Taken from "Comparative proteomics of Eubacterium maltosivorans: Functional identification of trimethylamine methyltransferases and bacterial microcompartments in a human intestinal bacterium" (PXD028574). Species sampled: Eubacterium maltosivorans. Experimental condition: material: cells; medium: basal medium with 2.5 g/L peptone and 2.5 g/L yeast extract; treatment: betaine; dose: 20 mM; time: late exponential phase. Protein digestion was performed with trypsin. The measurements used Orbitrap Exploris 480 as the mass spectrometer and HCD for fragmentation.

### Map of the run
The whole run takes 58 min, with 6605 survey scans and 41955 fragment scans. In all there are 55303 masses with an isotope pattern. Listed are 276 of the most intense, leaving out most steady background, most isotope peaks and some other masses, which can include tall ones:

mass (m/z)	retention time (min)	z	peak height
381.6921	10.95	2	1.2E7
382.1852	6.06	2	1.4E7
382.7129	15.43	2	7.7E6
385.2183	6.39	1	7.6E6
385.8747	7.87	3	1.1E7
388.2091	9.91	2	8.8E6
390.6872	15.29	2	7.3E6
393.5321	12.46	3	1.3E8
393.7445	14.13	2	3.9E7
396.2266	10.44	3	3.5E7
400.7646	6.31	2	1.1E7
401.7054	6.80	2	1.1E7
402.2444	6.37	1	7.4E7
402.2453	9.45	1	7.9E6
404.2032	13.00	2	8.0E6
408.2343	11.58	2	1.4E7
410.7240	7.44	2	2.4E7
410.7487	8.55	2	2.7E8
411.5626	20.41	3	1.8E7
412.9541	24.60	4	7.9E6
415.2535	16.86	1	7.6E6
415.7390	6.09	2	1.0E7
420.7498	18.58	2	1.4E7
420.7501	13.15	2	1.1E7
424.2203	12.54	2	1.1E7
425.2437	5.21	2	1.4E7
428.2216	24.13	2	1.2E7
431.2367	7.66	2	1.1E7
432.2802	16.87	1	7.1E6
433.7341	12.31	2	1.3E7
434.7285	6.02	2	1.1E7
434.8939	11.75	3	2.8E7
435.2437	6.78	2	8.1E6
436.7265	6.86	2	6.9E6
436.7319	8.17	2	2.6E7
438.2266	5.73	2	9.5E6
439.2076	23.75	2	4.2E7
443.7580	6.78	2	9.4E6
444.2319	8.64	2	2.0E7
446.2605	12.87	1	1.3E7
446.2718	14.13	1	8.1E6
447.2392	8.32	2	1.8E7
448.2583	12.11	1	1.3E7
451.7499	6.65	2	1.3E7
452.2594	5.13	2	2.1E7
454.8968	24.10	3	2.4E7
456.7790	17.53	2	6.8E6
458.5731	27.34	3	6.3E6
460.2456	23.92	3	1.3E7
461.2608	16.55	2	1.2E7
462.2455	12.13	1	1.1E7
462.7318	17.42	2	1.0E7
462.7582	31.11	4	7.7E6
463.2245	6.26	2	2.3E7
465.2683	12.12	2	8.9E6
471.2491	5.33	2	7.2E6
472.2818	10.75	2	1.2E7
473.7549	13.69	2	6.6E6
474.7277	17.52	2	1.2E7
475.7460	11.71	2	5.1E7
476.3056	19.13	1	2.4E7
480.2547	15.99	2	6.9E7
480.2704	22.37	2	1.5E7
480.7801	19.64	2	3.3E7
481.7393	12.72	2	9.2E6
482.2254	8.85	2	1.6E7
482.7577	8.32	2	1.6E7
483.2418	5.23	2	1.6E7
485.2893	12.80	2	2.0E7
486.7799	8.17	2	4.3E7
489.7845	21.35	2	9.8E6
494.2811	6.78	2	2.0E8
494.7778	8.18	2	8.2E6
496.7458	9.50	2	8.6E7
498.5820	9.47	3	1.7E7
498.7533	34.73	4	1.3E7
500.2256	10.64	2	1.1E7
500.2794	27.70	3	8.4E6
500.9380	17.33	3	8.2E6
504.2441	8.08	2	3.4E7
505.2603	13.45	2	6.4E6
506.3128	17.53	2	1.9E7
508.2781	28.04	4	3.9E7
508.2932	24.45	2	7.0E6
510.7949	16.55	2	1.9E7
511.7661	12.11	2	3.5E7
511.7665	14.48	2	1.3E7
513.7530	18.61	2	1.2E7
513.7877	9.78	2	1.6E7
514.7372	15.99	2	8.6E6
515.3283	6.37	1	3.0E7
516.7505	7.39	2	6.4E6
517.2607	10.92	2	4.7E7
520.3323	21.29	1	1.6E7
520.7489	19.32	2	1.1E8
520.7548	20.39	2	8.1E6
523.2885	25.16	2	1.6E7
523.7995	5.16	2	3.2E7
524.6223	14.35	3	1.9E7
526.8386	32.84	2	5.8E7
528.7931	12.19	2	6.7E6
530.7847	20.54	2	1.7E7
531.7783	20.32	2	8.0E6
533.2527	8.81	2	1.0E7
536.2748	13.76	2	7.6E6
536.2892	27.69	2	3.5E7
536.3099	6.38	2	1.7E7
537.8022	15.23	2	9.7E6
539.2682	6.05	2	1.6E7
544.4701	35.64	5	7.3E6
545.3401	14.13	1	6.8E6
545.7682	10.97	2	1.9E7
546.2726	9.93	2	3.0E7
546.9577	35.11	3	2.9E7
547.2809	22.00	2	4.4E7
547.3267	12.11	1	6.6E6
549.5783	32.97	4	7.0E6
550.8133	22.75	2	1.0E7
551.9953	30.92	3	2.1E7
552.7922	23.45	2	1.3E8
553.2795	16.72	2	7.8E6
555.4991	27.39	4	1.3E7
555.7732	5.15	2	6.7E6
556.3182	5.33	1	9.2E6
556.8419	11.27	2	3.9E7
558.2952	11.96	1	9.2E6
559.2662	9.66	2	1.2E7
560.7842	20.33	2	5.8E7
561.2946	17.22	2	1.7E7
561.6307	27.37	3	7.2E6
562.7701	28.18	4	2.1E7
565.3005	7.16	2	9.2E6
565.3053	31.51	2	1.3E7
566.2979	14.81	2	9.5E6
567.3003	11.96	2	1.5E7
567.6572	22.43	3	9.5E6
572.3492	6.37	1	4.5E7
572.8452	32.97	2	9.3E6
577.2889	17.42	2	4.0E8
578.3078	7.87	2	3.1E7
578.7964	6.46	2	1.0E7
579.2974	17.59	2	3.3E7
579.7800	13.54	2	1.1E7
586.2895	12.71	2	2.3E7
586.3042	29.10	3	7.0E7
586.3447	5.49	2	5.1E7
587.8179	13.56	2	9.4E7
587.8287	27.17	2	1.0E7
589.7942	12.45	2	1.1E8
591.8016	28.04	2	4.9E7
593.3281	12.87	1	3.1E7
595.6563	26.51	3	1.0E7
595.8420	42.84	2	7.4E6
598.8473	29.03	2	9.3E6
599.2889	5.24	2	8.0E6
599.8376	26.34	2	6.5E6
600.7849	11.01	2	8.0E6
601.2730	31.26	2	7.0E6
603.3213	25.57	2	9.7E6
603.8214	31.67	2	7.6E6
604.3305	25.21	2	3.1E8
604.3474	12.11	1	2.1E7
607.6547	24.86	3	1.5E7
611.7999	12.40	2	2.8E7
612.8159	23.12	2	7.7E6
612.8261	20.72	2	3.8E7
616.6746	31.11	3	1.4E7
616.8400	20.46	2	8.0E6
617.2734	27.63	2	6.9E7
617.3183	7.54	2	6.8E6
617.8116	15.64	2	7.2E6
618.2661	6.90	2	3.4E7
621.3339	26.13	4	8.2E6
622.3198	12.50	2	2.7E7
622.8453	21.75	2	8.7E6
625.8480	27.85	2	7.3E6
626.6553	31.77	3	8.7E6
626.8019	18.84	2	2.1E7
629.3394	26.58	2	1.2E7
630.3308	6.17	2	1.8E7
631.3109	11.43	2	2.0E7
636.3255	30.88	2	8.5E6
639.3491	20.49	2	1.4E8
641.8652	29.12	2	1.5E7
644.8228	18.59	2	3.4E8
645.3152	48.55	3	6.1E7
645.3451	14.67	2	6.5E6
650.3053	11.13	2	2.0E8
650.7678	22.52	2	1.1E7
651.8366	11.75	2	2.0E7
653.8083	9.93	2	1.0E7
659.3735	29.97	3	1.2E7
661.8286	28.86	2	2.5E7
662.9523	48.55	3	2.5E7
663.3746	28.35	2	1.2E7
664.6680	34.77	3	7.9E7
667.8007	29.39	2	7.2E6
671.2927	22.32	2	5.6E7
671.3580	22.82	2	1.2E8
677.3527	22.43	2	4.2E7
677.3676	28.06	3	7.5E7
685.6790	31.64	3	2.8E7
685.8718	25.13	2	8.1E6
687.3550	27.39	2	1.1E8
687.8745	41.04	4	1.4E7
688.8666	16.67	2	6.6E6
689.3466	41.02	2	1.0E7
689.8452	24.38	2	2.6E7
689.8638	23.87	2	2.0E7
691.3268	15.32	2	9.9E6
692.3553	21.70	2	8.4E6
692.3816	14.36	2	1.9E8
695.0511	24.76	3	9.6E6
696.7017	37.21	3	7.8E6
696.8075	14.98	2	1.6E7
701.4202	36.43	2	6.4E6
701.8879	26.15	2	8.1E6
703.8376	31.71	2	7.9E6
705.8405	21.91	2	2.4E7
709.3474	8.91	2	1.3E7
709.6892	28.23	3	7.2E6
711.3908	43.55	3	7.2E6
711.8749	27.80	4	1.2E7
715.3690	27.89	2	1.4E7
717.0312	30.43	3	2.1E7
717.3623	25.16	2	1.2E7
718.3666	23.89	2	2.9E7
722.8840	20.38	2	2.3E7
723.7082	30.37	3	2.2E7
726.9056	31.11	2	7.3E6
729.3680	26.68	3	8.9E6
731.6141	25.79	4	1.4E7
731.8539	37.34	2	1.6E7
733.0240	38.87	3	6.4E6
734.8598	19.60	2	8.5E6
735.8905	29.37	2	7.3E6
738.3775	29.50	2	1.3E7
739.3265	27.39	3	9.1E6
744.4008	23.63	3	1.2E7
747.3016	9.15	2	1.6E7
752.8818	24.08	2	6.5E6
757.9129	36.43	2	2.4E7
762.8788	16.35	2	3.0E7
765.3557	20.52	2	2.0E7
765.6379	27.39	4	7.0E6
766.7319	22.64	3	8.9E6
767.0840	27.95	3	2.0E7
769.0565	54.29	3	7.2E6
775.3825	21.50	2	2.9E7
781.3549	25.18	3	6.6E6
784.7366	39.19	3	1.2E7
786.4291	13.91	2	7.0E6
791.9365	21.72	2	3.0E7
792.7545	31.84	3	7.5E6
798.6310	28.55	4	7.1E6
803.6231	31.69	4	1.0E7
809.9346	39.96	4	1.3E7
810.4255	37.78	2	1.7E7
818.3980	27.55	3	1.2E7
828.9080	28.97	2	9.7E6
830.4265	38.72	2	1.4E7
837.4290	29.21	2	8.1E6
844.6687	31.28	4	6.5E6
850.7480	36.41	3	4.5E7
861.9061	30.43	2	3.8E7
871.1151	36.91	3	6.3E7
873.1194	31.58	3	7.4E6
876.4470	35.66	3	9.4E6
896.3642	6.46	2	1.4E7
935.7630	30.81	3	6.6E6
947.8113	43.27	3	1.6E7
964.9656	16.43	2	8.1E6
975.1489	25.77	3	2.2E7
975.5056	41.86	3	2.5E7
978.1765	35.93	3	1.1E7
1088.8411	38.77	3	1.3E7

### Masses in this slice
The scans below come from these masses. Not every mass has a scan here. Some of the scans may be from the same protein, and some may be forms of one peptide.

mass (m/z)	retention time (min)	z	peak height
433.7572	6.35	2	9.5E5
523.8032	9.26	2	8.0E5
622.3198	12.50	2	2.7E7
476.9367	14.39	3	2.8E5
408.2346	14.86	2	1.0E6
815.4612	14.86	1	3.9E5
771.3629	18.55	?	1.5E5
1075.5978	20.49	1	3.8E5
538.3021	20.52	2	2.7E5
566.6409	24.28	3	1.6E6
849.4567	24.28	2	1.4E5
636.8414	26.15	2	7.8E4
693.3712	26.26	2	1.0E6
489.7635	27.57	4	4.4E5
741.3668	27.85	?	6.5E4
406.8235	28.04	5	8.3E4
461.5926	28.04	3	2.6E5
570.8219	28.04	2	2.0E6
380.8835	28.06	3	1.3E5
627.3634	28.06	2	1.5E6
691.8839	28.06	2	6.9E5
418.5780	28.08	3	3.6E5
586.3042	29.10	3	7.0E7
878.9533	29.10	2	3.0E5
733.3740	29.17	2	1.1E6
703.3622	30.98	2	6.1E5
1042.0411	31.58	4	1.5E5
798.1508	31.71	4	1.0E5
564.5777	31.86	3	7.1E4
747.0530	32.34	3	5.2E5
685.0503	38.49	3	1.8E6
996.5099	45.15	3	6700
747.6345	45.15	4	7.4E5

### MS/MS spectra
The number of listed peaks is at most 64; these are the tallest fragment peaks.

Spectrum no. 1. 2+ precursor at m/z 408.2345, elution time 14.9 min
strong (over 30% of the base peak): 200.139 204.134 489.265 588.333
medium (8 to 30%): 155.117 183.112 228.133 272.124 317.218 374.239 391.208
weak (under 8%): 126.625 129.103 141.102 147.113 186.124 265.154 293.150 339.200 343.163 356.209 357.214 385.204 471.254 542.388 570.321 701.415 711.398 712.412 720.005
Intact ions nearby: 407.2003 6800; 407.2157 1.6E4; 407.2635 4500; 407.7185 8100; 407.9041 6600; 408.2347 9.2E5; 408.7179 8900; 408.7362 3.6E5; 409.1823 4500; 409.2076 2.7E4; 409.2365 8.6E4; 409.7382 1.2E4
First choice: NIVDGLGK [confident, 99%]
Source protein: Formate--tetrahydrofolate ligase (fhs, A0A4P9C900)
What each peak is:
129.103  y1-H2O
147.113  y1
186.124  y2-H2O
200.139  a2
204.134  y2
228.133  b2
272.124  internal VDG
317.218  y3
343.163  internal DGLG
357.214  y4-NH3
374.239  y4
385.204  internal IVDG
471.254  y5-H2O
489.265  y5
570.321  y6-H2O
588.333  y6
701.415  y7

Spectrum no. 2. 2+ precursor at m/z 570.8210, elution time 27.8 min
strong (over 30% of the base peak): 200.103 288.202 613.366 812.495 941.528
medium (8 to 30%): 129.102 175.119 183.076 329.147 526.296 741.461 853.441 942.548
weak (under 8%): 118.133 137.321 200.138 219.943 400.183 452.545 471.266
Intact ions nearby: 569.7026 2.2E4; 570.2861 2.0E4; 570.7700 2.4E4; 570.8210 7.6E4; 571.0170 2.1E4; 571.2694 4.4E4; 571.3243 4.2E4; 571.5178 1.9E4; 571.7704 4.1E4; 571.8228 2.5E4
First choice: AQEAKPLDIR [confident, 99%]
Source protein: Formate--tetrahydrofolate ligase (fhs, A0A4P9C900)
What each peak is:
175.119  y1
183.076  b2-NH3
200.103  b2
200.138  internal AK
288.202  y2
329.147  b3
400.183  b4
526.296  y9-H2O 2+
613.366  y5
741.461  y6
812.495  y7
853.441  b8

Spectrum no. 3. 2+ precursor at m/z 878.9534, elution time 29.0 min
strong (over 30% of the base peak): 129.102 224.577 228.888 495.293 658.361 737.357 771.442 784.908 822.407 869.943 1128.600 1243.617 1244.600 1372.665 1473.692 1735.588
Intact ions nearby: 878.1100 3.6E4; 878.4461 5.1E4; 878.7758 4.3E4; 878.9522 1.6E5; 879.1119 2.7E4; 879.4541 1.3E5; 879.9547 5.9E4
First choice: LGLTEDDLELYGKYK [confident, 99%]
Source protein: Formate--tetrahydrofolate ligase (fhs, A0A4P9C900)
What each peak is:
129.102  y1-H2O
495.293  y4
658.361  y5
737.357  y12 2+
771.442  y6
784.908  y13-H2O 2+
822.407  y14 2+
869.943  p-H2O 2+
1128.600  y9
1243.617  y10
1244.600  b11-H2O
1372.665  y11
1473.692  y12

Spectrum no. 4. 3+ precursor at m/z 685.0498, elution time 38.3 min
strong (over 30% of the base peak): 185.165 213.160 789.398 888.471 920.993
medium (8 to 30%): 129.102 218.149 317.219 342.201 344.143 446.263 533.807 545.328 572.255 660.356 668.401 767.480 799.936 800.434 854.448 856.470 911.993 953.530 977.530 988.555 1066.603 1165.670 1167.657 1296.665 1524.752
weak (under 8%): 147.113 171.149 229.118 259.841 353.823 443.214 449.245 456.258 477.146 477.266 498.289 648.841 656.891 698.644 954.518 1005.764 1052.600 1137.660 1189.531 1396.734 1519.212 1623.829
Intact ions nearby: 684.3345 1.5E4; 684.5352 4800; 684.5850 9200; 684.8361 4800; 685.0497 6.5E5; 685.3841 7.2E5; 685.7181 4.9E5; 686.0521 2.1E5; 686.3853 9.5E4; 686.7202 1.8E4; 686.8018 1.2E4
First choice: VIELGRVPMAVVEDVEVAK [confident, 99%]
Source protein: Acetyl-CoA synthase subunit gamma (CPZ25_018695, A0A4V1GMH0)
What each peak is:
129.102  y1-H2O
147.113  y1
185.165  a2
213.160  b2
218.149  y2
229.118  internal VE
317.219  y3
342.201  b3
344.143  internal VED
443.214  internal VVED
446.263  y4
456.258  internal ELGR
498.289  b9 2+
533.807  b10 2+
545.328  y5
660.356  y6
668.401  b6
767.480  b7
789.398  y7
799.936  y15 2+
800.434  y15 2+ M+1
856.470  y16 2+
888.471  y8
911.993  y17-H2O 2+
920.993  y17 2+
977.530  y18 2+
1066.603  b10
1165.670  b11

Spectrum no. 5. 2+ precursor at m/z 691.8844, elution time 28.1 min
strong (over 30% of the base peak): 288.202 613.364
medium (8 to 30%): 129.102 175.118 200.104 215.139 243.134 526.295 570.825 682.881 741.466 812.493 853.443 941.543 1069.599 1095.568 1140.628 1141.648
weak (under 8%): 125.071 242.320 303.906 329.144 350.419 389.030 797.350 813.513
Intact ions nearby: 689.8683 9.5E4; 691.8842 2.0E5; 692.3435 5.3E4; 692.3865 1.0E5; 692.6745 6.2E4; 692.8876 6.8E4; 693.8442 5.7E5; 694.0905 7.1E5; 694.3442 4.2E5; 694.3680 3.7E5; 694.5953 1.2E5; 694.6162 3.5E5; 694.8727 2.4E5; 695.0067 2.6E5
Against scan 2, this peptide measures about 242.13 Da heavier. The two peak together, so the shorter may have broken off the longer in the ion source. Shared peaks include scan 2's y1, y2, y5, y6 and y7. Moved by the same mass: scan 2's b8 to 1095.568 (b10 here).
First choice: EIAQEAKPLDIR [confident, 99%]
Source protein: Formate--tetrahydrofolate ligase (fhs, A0A4P9C900)
What each peak is:
175.118  y1
200.104  internal AQ
215.139  a2
243.134  b2
288.202  y2
329.144  internal AQE
526.295  y9-H2O 2+
570.825  y10 2+
613.364  y5
682.881  p-H2O 2+
741.466  y6
812.493  y7
941.543  y8
1069.599  y9
1095.568  b10
1140.628  y10

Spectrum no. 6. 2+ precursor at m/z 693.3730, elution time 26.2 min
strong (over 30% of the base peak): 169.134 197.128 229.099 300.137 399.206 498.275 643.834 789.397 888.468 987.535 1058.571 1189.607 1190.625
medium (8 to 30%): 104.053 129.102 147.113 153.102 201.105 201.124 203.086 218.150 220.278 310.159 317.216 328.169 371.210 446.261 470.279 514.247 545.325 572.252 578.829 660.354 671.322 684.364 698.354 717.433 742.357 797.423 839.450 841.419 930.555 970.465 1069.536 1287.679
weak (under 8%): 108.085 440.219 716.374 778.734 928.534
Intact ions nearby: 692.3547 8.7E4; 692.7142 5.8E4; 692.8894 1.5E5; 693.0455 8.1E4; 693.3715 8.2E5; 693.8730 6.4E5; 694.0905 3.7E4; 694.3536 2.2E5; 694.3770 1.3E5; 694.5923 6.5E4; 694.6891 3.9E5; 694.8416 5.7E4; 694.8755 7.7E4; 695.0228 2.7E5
Relative to scan 4, the neutral mass is about 667.40 Da lighter. Recurring here: scan 4's y1, y2, y3, y4, y5, y6, y7 and y8. Shifted by that mass, divided by the ion's charge: that scan's b10 to 399.206 (b4 here), b11 to 498.275 (b5 here), y18 2+ to 643.834 (y12 2+ here).
First choice: VPMAVVEDVEVAK [confident, 99%]
Source protein: Acetyl-CoA synthase subunit gamma (CPZ25_018695, A0A4V1GMH0)
What each peak is:
104.053  immonium M
129.102  y1-H2O
147.113  y1
169.134  a2
197.128  b2
201.105  internal PM-CO
201.124  y2-NH3
203.086  internal MA
218.150  y2
229.099  internal PM
300.137  internal PMA
310.159  b3-H2O
317.216  y3
328.169  b3
371.210  a4
399.206  b4
446.261  y4
470.279  a5
498.275  b5
545.325  y5
643.834  y12 2+
660.354  y6
684.364  p-H2O 2+
789.397  y7
841.419  b8
888.468  y8
987.535  y9
1058.571  y10
1189.607  y11

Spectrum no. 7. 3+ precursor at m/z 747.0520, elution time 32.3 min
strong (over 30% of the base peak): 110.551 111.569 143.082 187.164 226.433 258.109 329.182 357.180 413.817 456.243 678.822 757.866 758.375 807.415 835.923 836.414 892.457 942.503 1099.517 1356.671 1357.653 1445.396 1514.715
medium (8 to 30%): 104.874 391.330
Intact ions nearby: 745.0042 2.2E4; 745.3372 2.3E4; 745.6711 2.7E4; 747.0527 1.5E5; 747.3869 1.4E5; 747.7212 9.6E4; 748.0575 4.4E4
First choice: AADVVLGVSAGSIEELHDTVEK [fairly confident, 90%]
Source protein: Acetyl-CoA synthase subunit gamma (CPZ25_018695, A0A4V1GMH0)
What each peak is:
143.082  b2
258.109  b3
329.182  a4
357.180  b4
456.243  b5
757.866  y14 2+
807.415  y15 2+
835.923  y16 2+
892.457  y17 2+
1099.517  y9
1356.671  y12
1514.715  y14

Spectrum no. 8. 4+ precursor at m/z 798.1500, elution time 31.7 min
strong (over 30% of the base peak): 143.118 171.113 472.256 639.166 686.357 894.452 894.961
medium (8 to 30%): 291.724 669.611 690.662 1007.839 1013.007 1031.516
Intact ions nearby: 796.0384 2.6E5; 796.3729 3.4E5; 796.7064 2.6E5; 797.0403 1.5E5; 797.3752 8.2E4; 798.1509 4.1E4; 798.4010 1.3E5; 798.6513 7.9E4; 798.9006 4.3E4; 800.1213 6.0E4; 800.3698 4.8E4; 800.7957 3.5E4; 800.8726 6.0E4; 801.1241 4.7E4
First choice: VAAGAAEIDKCPYITDEAKAQLSEATAPPMK [tentative, 60%]
Source protein: Acetyl-CoA synthase subunit gamma (CPZ25_018695, A0A4V1GMH0), if the peptide is right
What each peak is:
143.118  a2
171.113  b2
472.256  y4
686.357  y13 2+
894.452  y17 2+
894.961  y17 2+ M+1

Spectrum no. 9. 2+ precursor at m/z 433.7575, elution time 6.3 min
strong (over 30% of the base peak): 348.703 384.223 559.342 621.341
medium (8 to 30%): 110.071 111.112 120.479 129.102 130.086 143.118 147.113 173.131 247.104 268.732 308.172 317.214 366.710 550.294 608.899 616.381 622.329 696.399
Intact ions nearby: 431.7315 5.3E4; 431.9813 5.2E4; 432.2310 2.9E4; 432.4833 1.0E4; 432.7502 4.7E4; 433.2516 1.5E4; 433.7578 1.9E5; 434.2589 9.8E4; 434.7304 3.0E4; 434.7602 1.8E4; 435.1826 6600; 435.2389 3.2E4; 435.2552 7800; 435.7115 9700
First choice: VAHLEAVK [confident, 99%]
Source protein: Acetyl-CoA synthase subunit gamma (CPZ25_018695, A0A4V1GMH0)
What each peak is:
110.071  immonium H
129.102  y1-H2O
130.086  y1-NH3
143.118  a2
147.113  y1
308.172  b3
317.214  y3
348.703  y6 2+
384.223  y7 2+
550.294  b5
559.342  y5
621.341  b6
696.399  y6

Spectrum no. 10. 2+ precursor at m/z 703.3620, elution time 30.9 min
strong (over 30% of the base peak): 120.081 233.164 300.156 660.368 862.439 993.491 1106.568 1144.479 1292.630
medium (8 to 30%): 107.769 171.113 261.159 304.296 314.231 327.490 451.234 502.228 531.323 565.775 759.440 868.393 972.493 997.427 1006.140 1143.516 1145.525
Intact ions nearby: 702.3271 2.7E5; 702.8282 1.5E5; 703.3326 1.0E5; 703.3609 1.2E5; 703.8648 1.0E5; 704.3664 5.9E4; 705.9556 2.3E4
First choice: IGELMCVEVASVR [confident, 99%]
Source protein: Acetyl-CoA synthase subunit gamma (CPZ25_018695, A0A4V1GMH0)
What each peak is:
171.113  b2
300.156  b3
531.323  y5
660.368  y6
759.440  y7
862.439  y8
993.491  y9
1106.568  y10
1292.630  y12

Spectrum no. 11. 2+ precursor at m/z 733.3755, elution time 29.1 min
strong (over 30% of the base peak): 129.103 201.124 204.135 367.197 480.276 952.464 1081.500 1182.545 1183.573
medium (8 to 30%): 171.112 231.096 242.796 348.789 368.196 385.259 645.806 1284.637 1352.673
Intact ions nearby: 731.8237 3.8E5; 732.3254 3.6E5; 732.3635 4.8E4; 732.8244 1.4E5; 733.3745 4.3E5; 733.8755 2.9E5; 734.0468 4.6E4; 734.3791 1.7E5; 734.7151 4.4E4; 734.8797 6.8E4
Against scan 3, this peptide measures about 291.16 Da lighter. Moved by the same mass: scan 3's y4 to 204.135 (y2 here), y5 to 367.197 (y3 here), y6 to 480.276 (y4 here), y10 to 952.464 (y8 here), y11 to 1081.500 (y9 here).
First choice: LGLTEDDLELYGK [confident, 99%]
Source protein: Formate--tetrahydrofolate ligase (fhs, A0A4P9C900)
What each peak is:
129.103  y1-H2O
171.112  b2
204.135  y2
231.096  internal TE
367.197  y3
480.276  y4
952.464  y8
1081.500  y9
1182.545  y10
1352.673  y12

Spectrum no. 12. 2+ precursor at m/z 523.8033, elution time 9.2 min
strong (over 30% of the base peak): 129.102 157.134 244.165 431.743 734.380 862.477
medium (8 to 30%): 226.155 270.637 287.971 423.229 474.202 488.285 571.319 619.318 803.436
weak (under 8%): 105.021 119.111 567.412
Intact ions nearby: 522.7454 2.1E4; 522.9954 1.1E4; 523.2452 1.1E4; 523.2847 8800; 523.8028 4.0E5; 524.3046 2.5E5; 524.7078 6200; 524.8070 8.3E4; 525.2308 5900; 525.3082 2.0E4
First choice: ALKYNGGVPK [confident, 99%]
Source protein: Formate--tetrahydrofolate ligase (fhs, A0A4P9C900)
What each peak is:
129.102  y1-H2O
157.134  a2
226.155  y2-H2O
244.165  y2
423.229  y8-NH3 2+
431.743  y8 2+
488.285  y9 2+
571.319  y6
734.380  y7
803.436  b8
862.477  y8

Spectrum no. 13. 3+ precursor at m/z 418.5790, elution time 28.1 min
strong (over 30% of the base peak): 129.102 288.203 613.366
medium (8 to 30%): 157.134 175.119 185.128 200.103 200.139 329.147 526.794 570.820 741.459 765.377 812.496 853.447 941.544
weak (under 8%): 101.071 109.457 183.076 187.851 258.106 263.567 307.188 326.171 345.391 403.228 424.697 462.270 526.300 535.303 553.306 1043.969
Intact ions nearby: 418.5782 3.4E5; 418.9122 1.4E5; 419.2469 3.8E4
Against scan 2, this peptide measures about 113.09 Da heavier. Shared peaks include scan 2's y1, y2, y5, y6 and y7.
First choice: IAQEAKPLDIR [confident, 99%]
Source protein: Formate--tetrahydrofolate ligase (fhs, A0A4P9C900)
What each peak is:
101.071  immonium Q
157.134  a2
175.119  y1
185.128  b2
200.103  internal AQ
200.139  internal AK
258.106  internal QE
288.203  y2
307.188  y5 2+
326.171  internal PLD
329.147  internal AQE
403.228  y3
462.270  y8-H2O 2+
526.300  y9-H2O 2+
526.794  y9-NH3 2+
535.303  y9 2+
570.820  y10 2+
613.366  y5
741.459  y6
812.496  y7
941.544  y8

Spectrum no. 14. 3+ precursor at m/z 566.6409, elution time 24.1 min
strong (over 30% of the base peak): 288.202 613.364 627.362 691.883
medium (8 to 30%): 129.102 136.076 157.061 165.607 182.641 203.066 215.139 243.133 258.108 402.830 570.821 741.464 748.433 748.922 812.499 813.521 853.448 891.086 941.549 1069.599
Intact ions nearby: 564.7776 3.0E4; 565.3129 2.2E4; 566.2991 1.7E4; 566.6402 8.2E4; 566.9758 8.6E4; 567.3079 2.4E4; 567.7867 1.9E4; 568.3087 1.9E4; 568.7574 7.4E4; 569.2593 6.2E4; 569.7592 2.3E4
Relative to scan 5, the neutral mass is about 315.15 Da heavier. Shared peaks include scan 5's y2, y5, y6, y7, y8, y9 and y10 2+.
First choice: SDIEIAQEAKPLDIR [confident, 99%]
Source protein: Formate--tetrahydrofolate ligase (fhs, A0A4P9C900)
What each peak is:
203.066  b2
215.139  internal IE-CO
243.133  internal IE
258.108  internal QE
288.202  y2
570.821  y10 2+
613.364  y5
627.362  y11 2+
691.883  y12 2+
741.464  y6
748.433  y13 2+
812.499  y7
941.549  y8
1069.599  y9

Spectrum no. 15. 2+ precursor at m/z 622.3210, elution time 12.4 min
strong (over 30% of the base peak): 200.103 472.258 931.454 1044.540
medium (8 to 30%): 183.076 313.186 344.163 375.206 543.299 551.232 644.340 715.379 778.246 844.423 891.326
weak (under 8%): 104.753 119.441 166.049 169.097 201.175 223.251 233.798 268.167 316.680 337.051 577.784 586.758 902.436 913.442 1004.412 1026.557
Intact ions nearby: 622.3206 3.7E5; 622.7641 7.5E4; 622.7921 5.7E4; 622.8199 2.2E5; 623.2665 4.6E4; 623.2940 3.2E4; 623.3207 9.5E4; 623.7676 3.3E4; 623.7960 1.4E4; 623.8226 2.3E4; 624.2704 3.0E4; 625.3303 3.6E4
First choice: AQLSEATAPPMK [confident, 99%]
Source protein: Acetyl-CoA synthase subunit gamma (CPZ25_018695, A0A4V1GMH0)
What each peak is:
169.097  internal AP
183.076  b2-NH3
200.103  b2
313.186  b3
375.206  y3
472.258  y4
543.299  y5
644.340  y6
715.379  y7
844.423  y8
913.442  y9-H2O
931.454  y9
1044.540  y10

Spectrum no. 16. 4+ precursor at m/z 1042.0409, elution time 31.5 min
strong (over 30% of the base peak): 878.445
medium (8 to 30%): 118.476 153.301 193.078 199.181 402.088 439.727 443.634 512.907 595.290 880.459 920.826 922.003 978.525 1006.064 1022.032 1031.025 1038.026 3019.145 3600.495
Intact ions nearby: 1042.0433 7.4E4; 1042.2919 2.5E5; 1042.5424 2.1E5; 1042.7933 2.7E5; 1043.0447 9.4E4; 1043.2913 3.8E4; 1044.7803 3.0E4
First choice: no confident match

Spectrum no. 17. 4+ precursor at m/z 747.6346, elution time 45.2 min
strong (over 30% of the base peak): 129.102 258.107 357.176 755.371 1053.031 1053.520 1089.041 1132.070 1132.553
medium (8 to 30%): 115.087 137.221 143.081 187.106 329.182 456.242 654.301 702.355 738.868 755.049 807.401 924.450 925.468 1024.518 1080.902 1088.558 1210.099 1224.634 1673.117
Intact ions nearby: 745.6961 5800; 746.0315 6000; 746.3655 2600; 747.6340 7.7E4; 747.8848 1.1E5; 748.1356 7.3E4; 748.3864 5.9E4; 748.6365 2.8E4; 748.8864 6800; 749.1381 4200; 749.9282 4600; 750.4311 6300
Relative to scan 7, this peptide measures about 748.38 Da heavier. Recurring here: that scan's b2, b3, b4 and b5. Shifted by that mass, divided by the ion's charge: that scan's y14 2+ to 1132.070 (y21 2+ here), y16 2+ to 1210.099 (y23 2+ here).
First choice: AADVVLGVSAGSIEELHDTVEKIEASGYK [fairly confident, 90%]
Source protein: Acetyl-CoA synthase subunit gamma (CPZ25_018695, A0A4V1GMH0)
What each peak is:
115.087  a2
129.102  y1-H2O
143.081  b2
187.106  internal VS
258.107  b3
329.182  a4
357.176  b4
456.242  b5
654.301  y6
702.355  y19 3+
738.868  y13 2+
755.049  y21 3+
924.450  y16 2+
1024.518  y9
1053.031  y19 2+
1088.558  y20 2+
1132.070  y21 2+
1210.099  y23 2+
1224.634  y11

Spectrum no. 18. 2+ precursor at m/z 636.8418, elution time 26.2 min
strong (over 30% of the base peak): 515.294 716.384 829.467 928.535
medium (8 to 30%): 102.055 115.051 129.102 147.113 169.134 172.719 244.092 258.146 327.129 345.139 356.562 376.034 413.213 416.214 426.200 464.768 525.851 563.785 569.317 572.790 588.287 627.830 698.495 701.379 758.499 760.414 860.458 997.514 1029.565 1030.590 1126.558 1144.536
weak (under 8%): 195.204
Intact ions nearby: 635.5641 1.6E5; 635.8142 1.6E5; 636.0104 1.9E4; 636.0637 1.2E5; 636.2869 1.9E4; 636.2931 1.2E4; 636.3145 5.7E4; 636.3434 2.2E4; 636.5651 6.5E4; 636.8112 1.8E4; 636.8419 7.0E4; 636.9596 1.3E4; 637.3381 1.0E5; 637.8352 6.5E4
First choice: GGETVLFRHEK [fairly confident, 90%]
Source protein: Acetyl-CoA synthase subunit gamma (CPZ25_018695, A0A4V1GMH0)
What each peak is:
102.055  immonium E
115.051  b2
129.102  y1-H2O
147.113  y1
244.092  b3
258.146  y2-H2O
327.129  b4-H2O
345.139  b4
413.213  y3
426.200  b5-H2O
464.768  y7 2+
515.294  y8 2+
563.785  b10 2+
569.317  y4
627.830  p-H2O 2+
716.384  y5
829.467  y6
860.458  b8
928.535  y7
997.514  b9
1029.565  y8
1126.558  b10

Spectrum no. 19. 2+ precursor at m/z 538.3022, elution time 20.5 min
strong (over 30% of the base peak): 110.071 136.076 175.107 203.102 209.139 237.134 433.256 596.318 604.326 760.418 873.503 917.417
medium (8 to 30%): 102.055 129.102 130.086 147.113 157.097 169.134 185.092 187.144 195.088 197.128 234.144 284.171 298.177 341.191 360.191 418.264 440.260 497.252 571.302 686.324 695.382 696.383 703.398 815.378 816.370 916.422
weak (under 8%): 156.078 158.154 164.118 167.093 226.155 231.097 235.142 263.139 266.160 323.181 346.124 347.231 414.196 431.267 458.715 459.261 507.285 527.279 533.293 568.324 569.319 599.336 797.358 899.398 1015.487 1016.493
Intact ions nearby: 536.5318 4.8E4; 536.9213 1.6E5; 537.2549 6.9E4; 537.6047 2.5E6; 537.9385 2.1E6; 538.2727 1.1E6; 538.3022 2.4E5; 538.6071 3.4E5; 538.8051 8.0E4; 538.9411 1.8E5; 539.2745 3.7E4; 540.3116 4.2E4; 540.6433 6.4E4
First choice: TTIGVADALSK [confident, 99%]
Source protein: Formate--tetrahydrofolate ligase (fhs, A0A4P9C900)
What each peak is:
129.102  y1-H2O
130.086  y1-NH3
147.113  y1
175.107  a2
185.092  b2-H2O
203.102  b2
234.144  y2
298.177  b3-H2O
347.231  y3
418.264  y4
533.293  y5
604.326  y6
703.398  y7
760.418  y8
873.503  y9

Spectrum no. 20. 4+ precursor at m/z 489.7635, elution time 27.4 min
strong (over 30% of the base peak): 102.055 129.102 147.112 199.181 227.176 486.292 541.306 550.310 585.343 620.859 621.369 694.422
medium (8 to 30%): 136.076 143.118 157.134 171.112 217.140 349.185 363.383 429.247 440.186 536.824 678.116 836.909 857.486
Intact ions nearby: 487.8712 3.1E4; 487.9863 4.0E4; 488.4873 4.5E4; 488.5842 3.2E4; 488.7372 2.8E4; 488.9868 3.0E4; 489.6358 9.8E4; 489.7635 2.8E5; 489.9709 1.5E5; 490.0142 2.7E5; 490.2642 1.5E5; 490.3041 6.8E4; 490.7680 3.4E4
Against scan 11, this peptide measures about 490.29 Da heavier. Shared peaks include scan 11's b2. Shifted by that mass: scan 11's y2 to 694.422 (y6 here), y3 to 857.486 (y7 here).
First choice: LGLTEDDLELYGKYKAK [fairly confident, 90%]
Source protein: Formate--tetrahydrofolate ligase (fhs, A0A4P9C900)
What each peak is:
102.055  immonium E
129.102  y1-H2O
136.076  immonium Y
143.118  a2
147.112  y1
171.112  b2
349.185  internal YGK
429.247  y7 2+
541.306  y9-H2O 2+
550.310  y9 2+
694.422  y6
857.486  y7

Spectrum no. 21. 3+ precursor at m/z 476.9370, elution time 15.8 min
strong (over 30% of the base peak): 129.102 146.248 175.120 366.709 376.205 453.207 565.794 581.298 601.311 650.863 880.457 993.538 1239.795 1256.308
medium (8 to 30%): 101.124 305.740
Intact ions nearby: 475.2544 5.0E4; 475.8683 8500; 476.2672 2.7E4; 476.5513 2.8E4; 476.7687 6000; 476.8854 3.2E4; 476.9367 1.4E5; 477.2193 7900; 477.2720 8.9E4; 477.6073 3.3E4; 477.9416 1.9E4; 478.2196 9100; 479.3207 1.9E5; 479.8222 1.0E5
First choice: KVAHLEAVKYDR [confident, 99%]
Source protein: Acetyl-CoA synthase subunit gamma (CPZ25_018695, A0A4V1GMH0)
What each peak is:
175.120  y1
366.709  b7-NH3 2+
376.205  y6 2+
453.207  y3
565.794  y9 2+
581.298  y4
601.311  y10 2+
650.863  y11 2+
880.457  y7
993.538  y8

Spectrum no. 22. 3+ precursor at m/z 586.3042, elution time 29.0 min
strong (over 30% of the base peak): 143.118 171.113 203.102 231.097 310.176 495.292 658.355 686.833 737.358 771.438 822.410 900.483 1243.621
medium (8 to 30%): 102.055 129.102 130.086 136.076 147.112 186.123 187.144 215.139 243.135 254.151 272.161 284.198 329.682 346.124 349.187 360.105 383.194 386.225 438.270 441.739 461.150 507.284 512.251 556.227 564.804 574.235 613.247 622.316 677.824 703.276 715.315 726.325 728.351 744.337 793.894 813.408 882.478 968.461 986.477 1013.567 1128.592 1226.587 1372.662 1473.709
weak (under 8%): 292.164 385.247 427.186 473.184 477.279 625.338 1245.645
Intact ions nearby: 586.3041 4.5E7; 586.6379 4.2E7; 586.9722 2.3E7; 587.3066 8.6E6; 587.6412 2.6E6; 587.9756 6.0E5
The same neutral mass as scan 3, in a different charge state and at about the same time. The peaks in common include that scan's y5, y6, y9, y10, y11, y12, y12 2+ and y14 2+.
First choice: LGLTEDDLELYGKYK [confident, 99%]
Source protein: Formate--tetrahydrofolate ligase (fhs, A0A4P9C900)
What each peak is:
102.055  immonium E
129.102  y1-H2O
130.086  y1-NH3
136.076  immonium Y
143.118  a2
147.112  y1
171.113  b2
186.123  internal GK
187.144  internal LT-CO
203.102  internal TE-CO
215.139  internal LT
231.097  internal TE
243.135  internal LE
254.151  internal GLT-H2O
272.161  internal GLT
284.198  b3
292.164  y2-H2O
310.176  y2
329.682  y5 2+
346.124  internal TED
349.187  internal YGK
360.105  internal EDD
385.247  b4
386.225  y6 2+
438.270  y3
441.739  y7-H2O 2+
461.150  internal TEDD
473.184  internal EDDL
477.279  y4-H2O
495.292  y4
507.284  y8 2+
512.251  internal YGKY
564.804  y9 2+
622.316  y10 2+
658.355  y5
677.824  y11-H2O 2+
686.833  y11 2+
726.325  b7-H2O
728.351  y12-H2O 2+
737.358  y12 2+
744.337  b7
771.438  y6
793.894  y13 2+
813.408  y14-H2O 2+
822.410  y14 2+
882.478  y7-H2O
900.483  y7
968.461  b9-H2O
986.477  b9
1013.567  y8
1128.592  y9
1226.587  y10-NH3
1243.621  y10
1372.662  y11
1473.709  y12

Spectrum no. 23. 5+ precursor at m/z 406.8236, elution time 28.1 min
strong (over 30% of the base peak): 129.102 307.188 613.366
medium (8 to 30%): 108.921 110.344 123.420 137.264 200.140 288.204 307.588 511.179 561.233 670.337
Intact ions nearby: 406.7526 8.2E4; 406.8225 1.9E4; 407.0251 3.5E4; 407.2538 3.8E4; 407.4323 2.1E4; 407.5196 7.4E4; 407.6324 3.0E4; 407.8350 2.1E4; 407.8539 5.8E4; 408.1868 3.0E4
Compared with scan 13, this peptide measures about 776.37 Da heavier. Recurring here: scan 13's y2, y5 and y5 2+.
First choice: GFKSDIEIAQEAKPLDIR [tentative, 60%]
Source protein: Formate--tetrahydrofolate ligase (fhs, A0A4P9C900), if the peptide is right
What each peak is:
200.140  internal AK
288.204  y2
307.188  y5 2+
613.366  y5

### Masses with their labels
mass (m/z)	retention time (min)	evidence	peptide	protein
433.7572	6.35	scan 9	VAHLEAVK	Acetyl-CoA synthase subunit gamma (A0A4V1GMH0)
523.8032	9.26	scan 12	ALKYNGGVPK	fhs
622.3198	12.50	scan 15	AQLSEATAPPMK	Acetyl-CoA synthase subunit gamma (A0A4V1GMH0)
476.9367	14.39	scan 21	KVAHLEAVKYDR	Acetyl-CoA synthase subunit gamma (A0A4V1GMH0)
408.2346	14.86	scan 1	NIVDGLGK	fhs
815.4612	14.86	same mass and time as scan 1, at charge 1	NIVDGLGK	fhs
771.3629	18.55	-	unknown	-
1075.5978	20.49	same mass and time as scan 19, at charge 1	TTIGVADALSK	fhs
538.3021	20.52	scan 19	TTIGVADALSK	fhs
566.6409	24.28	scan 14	SDIEIAQEAKPLDIR	fhs
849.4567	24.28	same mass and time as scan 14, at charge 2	SDIEIAQEAKPLDIR	fhs
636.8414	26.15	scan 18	GGETVLFRHEK	Acetyl-CoA synthase subunit gamma (A0A4V1GMH0)
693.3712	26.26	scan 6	VPMAVVEDVEVAK	Acetyl-CoA synthase subunit gamma (A0A4V1GMH0)
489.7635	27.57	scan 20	LGLTEDDLELYGKYKAK	fhs
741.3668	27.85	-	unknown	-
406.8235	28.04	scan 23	GFKSDIEIAQEAKPLDIR (uncertain)	fhs, if the peptide is right
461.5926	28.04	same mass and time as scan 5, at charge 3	EIAQEAKPLDIR	fhs
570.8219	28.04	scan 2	AQEAKPLDIR	fhs
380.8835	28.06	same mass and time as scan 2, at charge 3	AQEAKPLDIR	fhs
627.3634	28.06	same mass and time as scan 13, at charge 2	IAQEAKPLDIR	fhs
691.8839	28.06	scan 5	EIAQEAKPLDIR	fhs
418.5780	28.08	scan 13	IAQEAKPLDIR	fhs
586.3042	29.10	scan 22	LGLTEDDLELYGKYK	fhs
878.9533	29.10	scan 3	LGLTEDDLELYGKYK	fhs
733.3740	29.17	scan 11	LGLTEDDLELYGK	fhs
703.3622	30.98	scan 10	IGELMCVEVASVR	Acetyl-CoA synthase subunit gamma (A0A4V1GMH0)
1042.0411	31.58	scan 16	unknown	-
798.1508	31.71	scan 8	VAAGAAEIDKCPYITDEAKAQLSEATAPPMK (uncertain)	Acetyl-CoA synthase subunit gamma (A0A4V1GMH0), if the peptide is right
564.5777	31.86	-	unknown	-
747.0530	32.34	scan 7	AADVVLGVSAGSIEELHDTVEK	Acetyl-CoA synthase subunit gamma (A0A4V1GMH0)
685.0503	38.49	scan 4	VIELGRVPMAVVEDVEVAK	Acetyl-CoA synthase subunit gamma (A0A4V1GMH0)
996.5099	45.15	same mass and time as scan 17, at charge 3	AADVVLGVSAGSIEELHDTVEKIEASGYK	Acetyl-CoA synthase subunit gamma (A0A4V1GMH0)
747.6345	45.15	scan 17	AADVVLGVSAGSIEELHDTVEKIEASGYK	Acetyl-CoA synthase subunit gamma (A0A4V1GMH0)

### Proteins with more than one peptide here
- Scans 1, 2, 3, 5, 11, 12, 13, 14, 19, 20 and 22: 10 peptides of Formate--tetrahydrofolate ligase (fhs, A0A4P9C900). These scans cover residues 5-19, 25-41, 75-85, 177-184 and 335-344 of its 559 residues. Scan 23 may belong here too.
- Scans 4, 6, 7, 9, 10, 15, 17, 18 and 21: 9 peptides of Acetyl-CoA synthase subunit gamma (CPZ25_018695, A0A4V1GMH0). These scans cover residues 51-62, 76-86, 110-134, 149-167 and 197-225 of its 448 residues. Scan 8 may belong here too.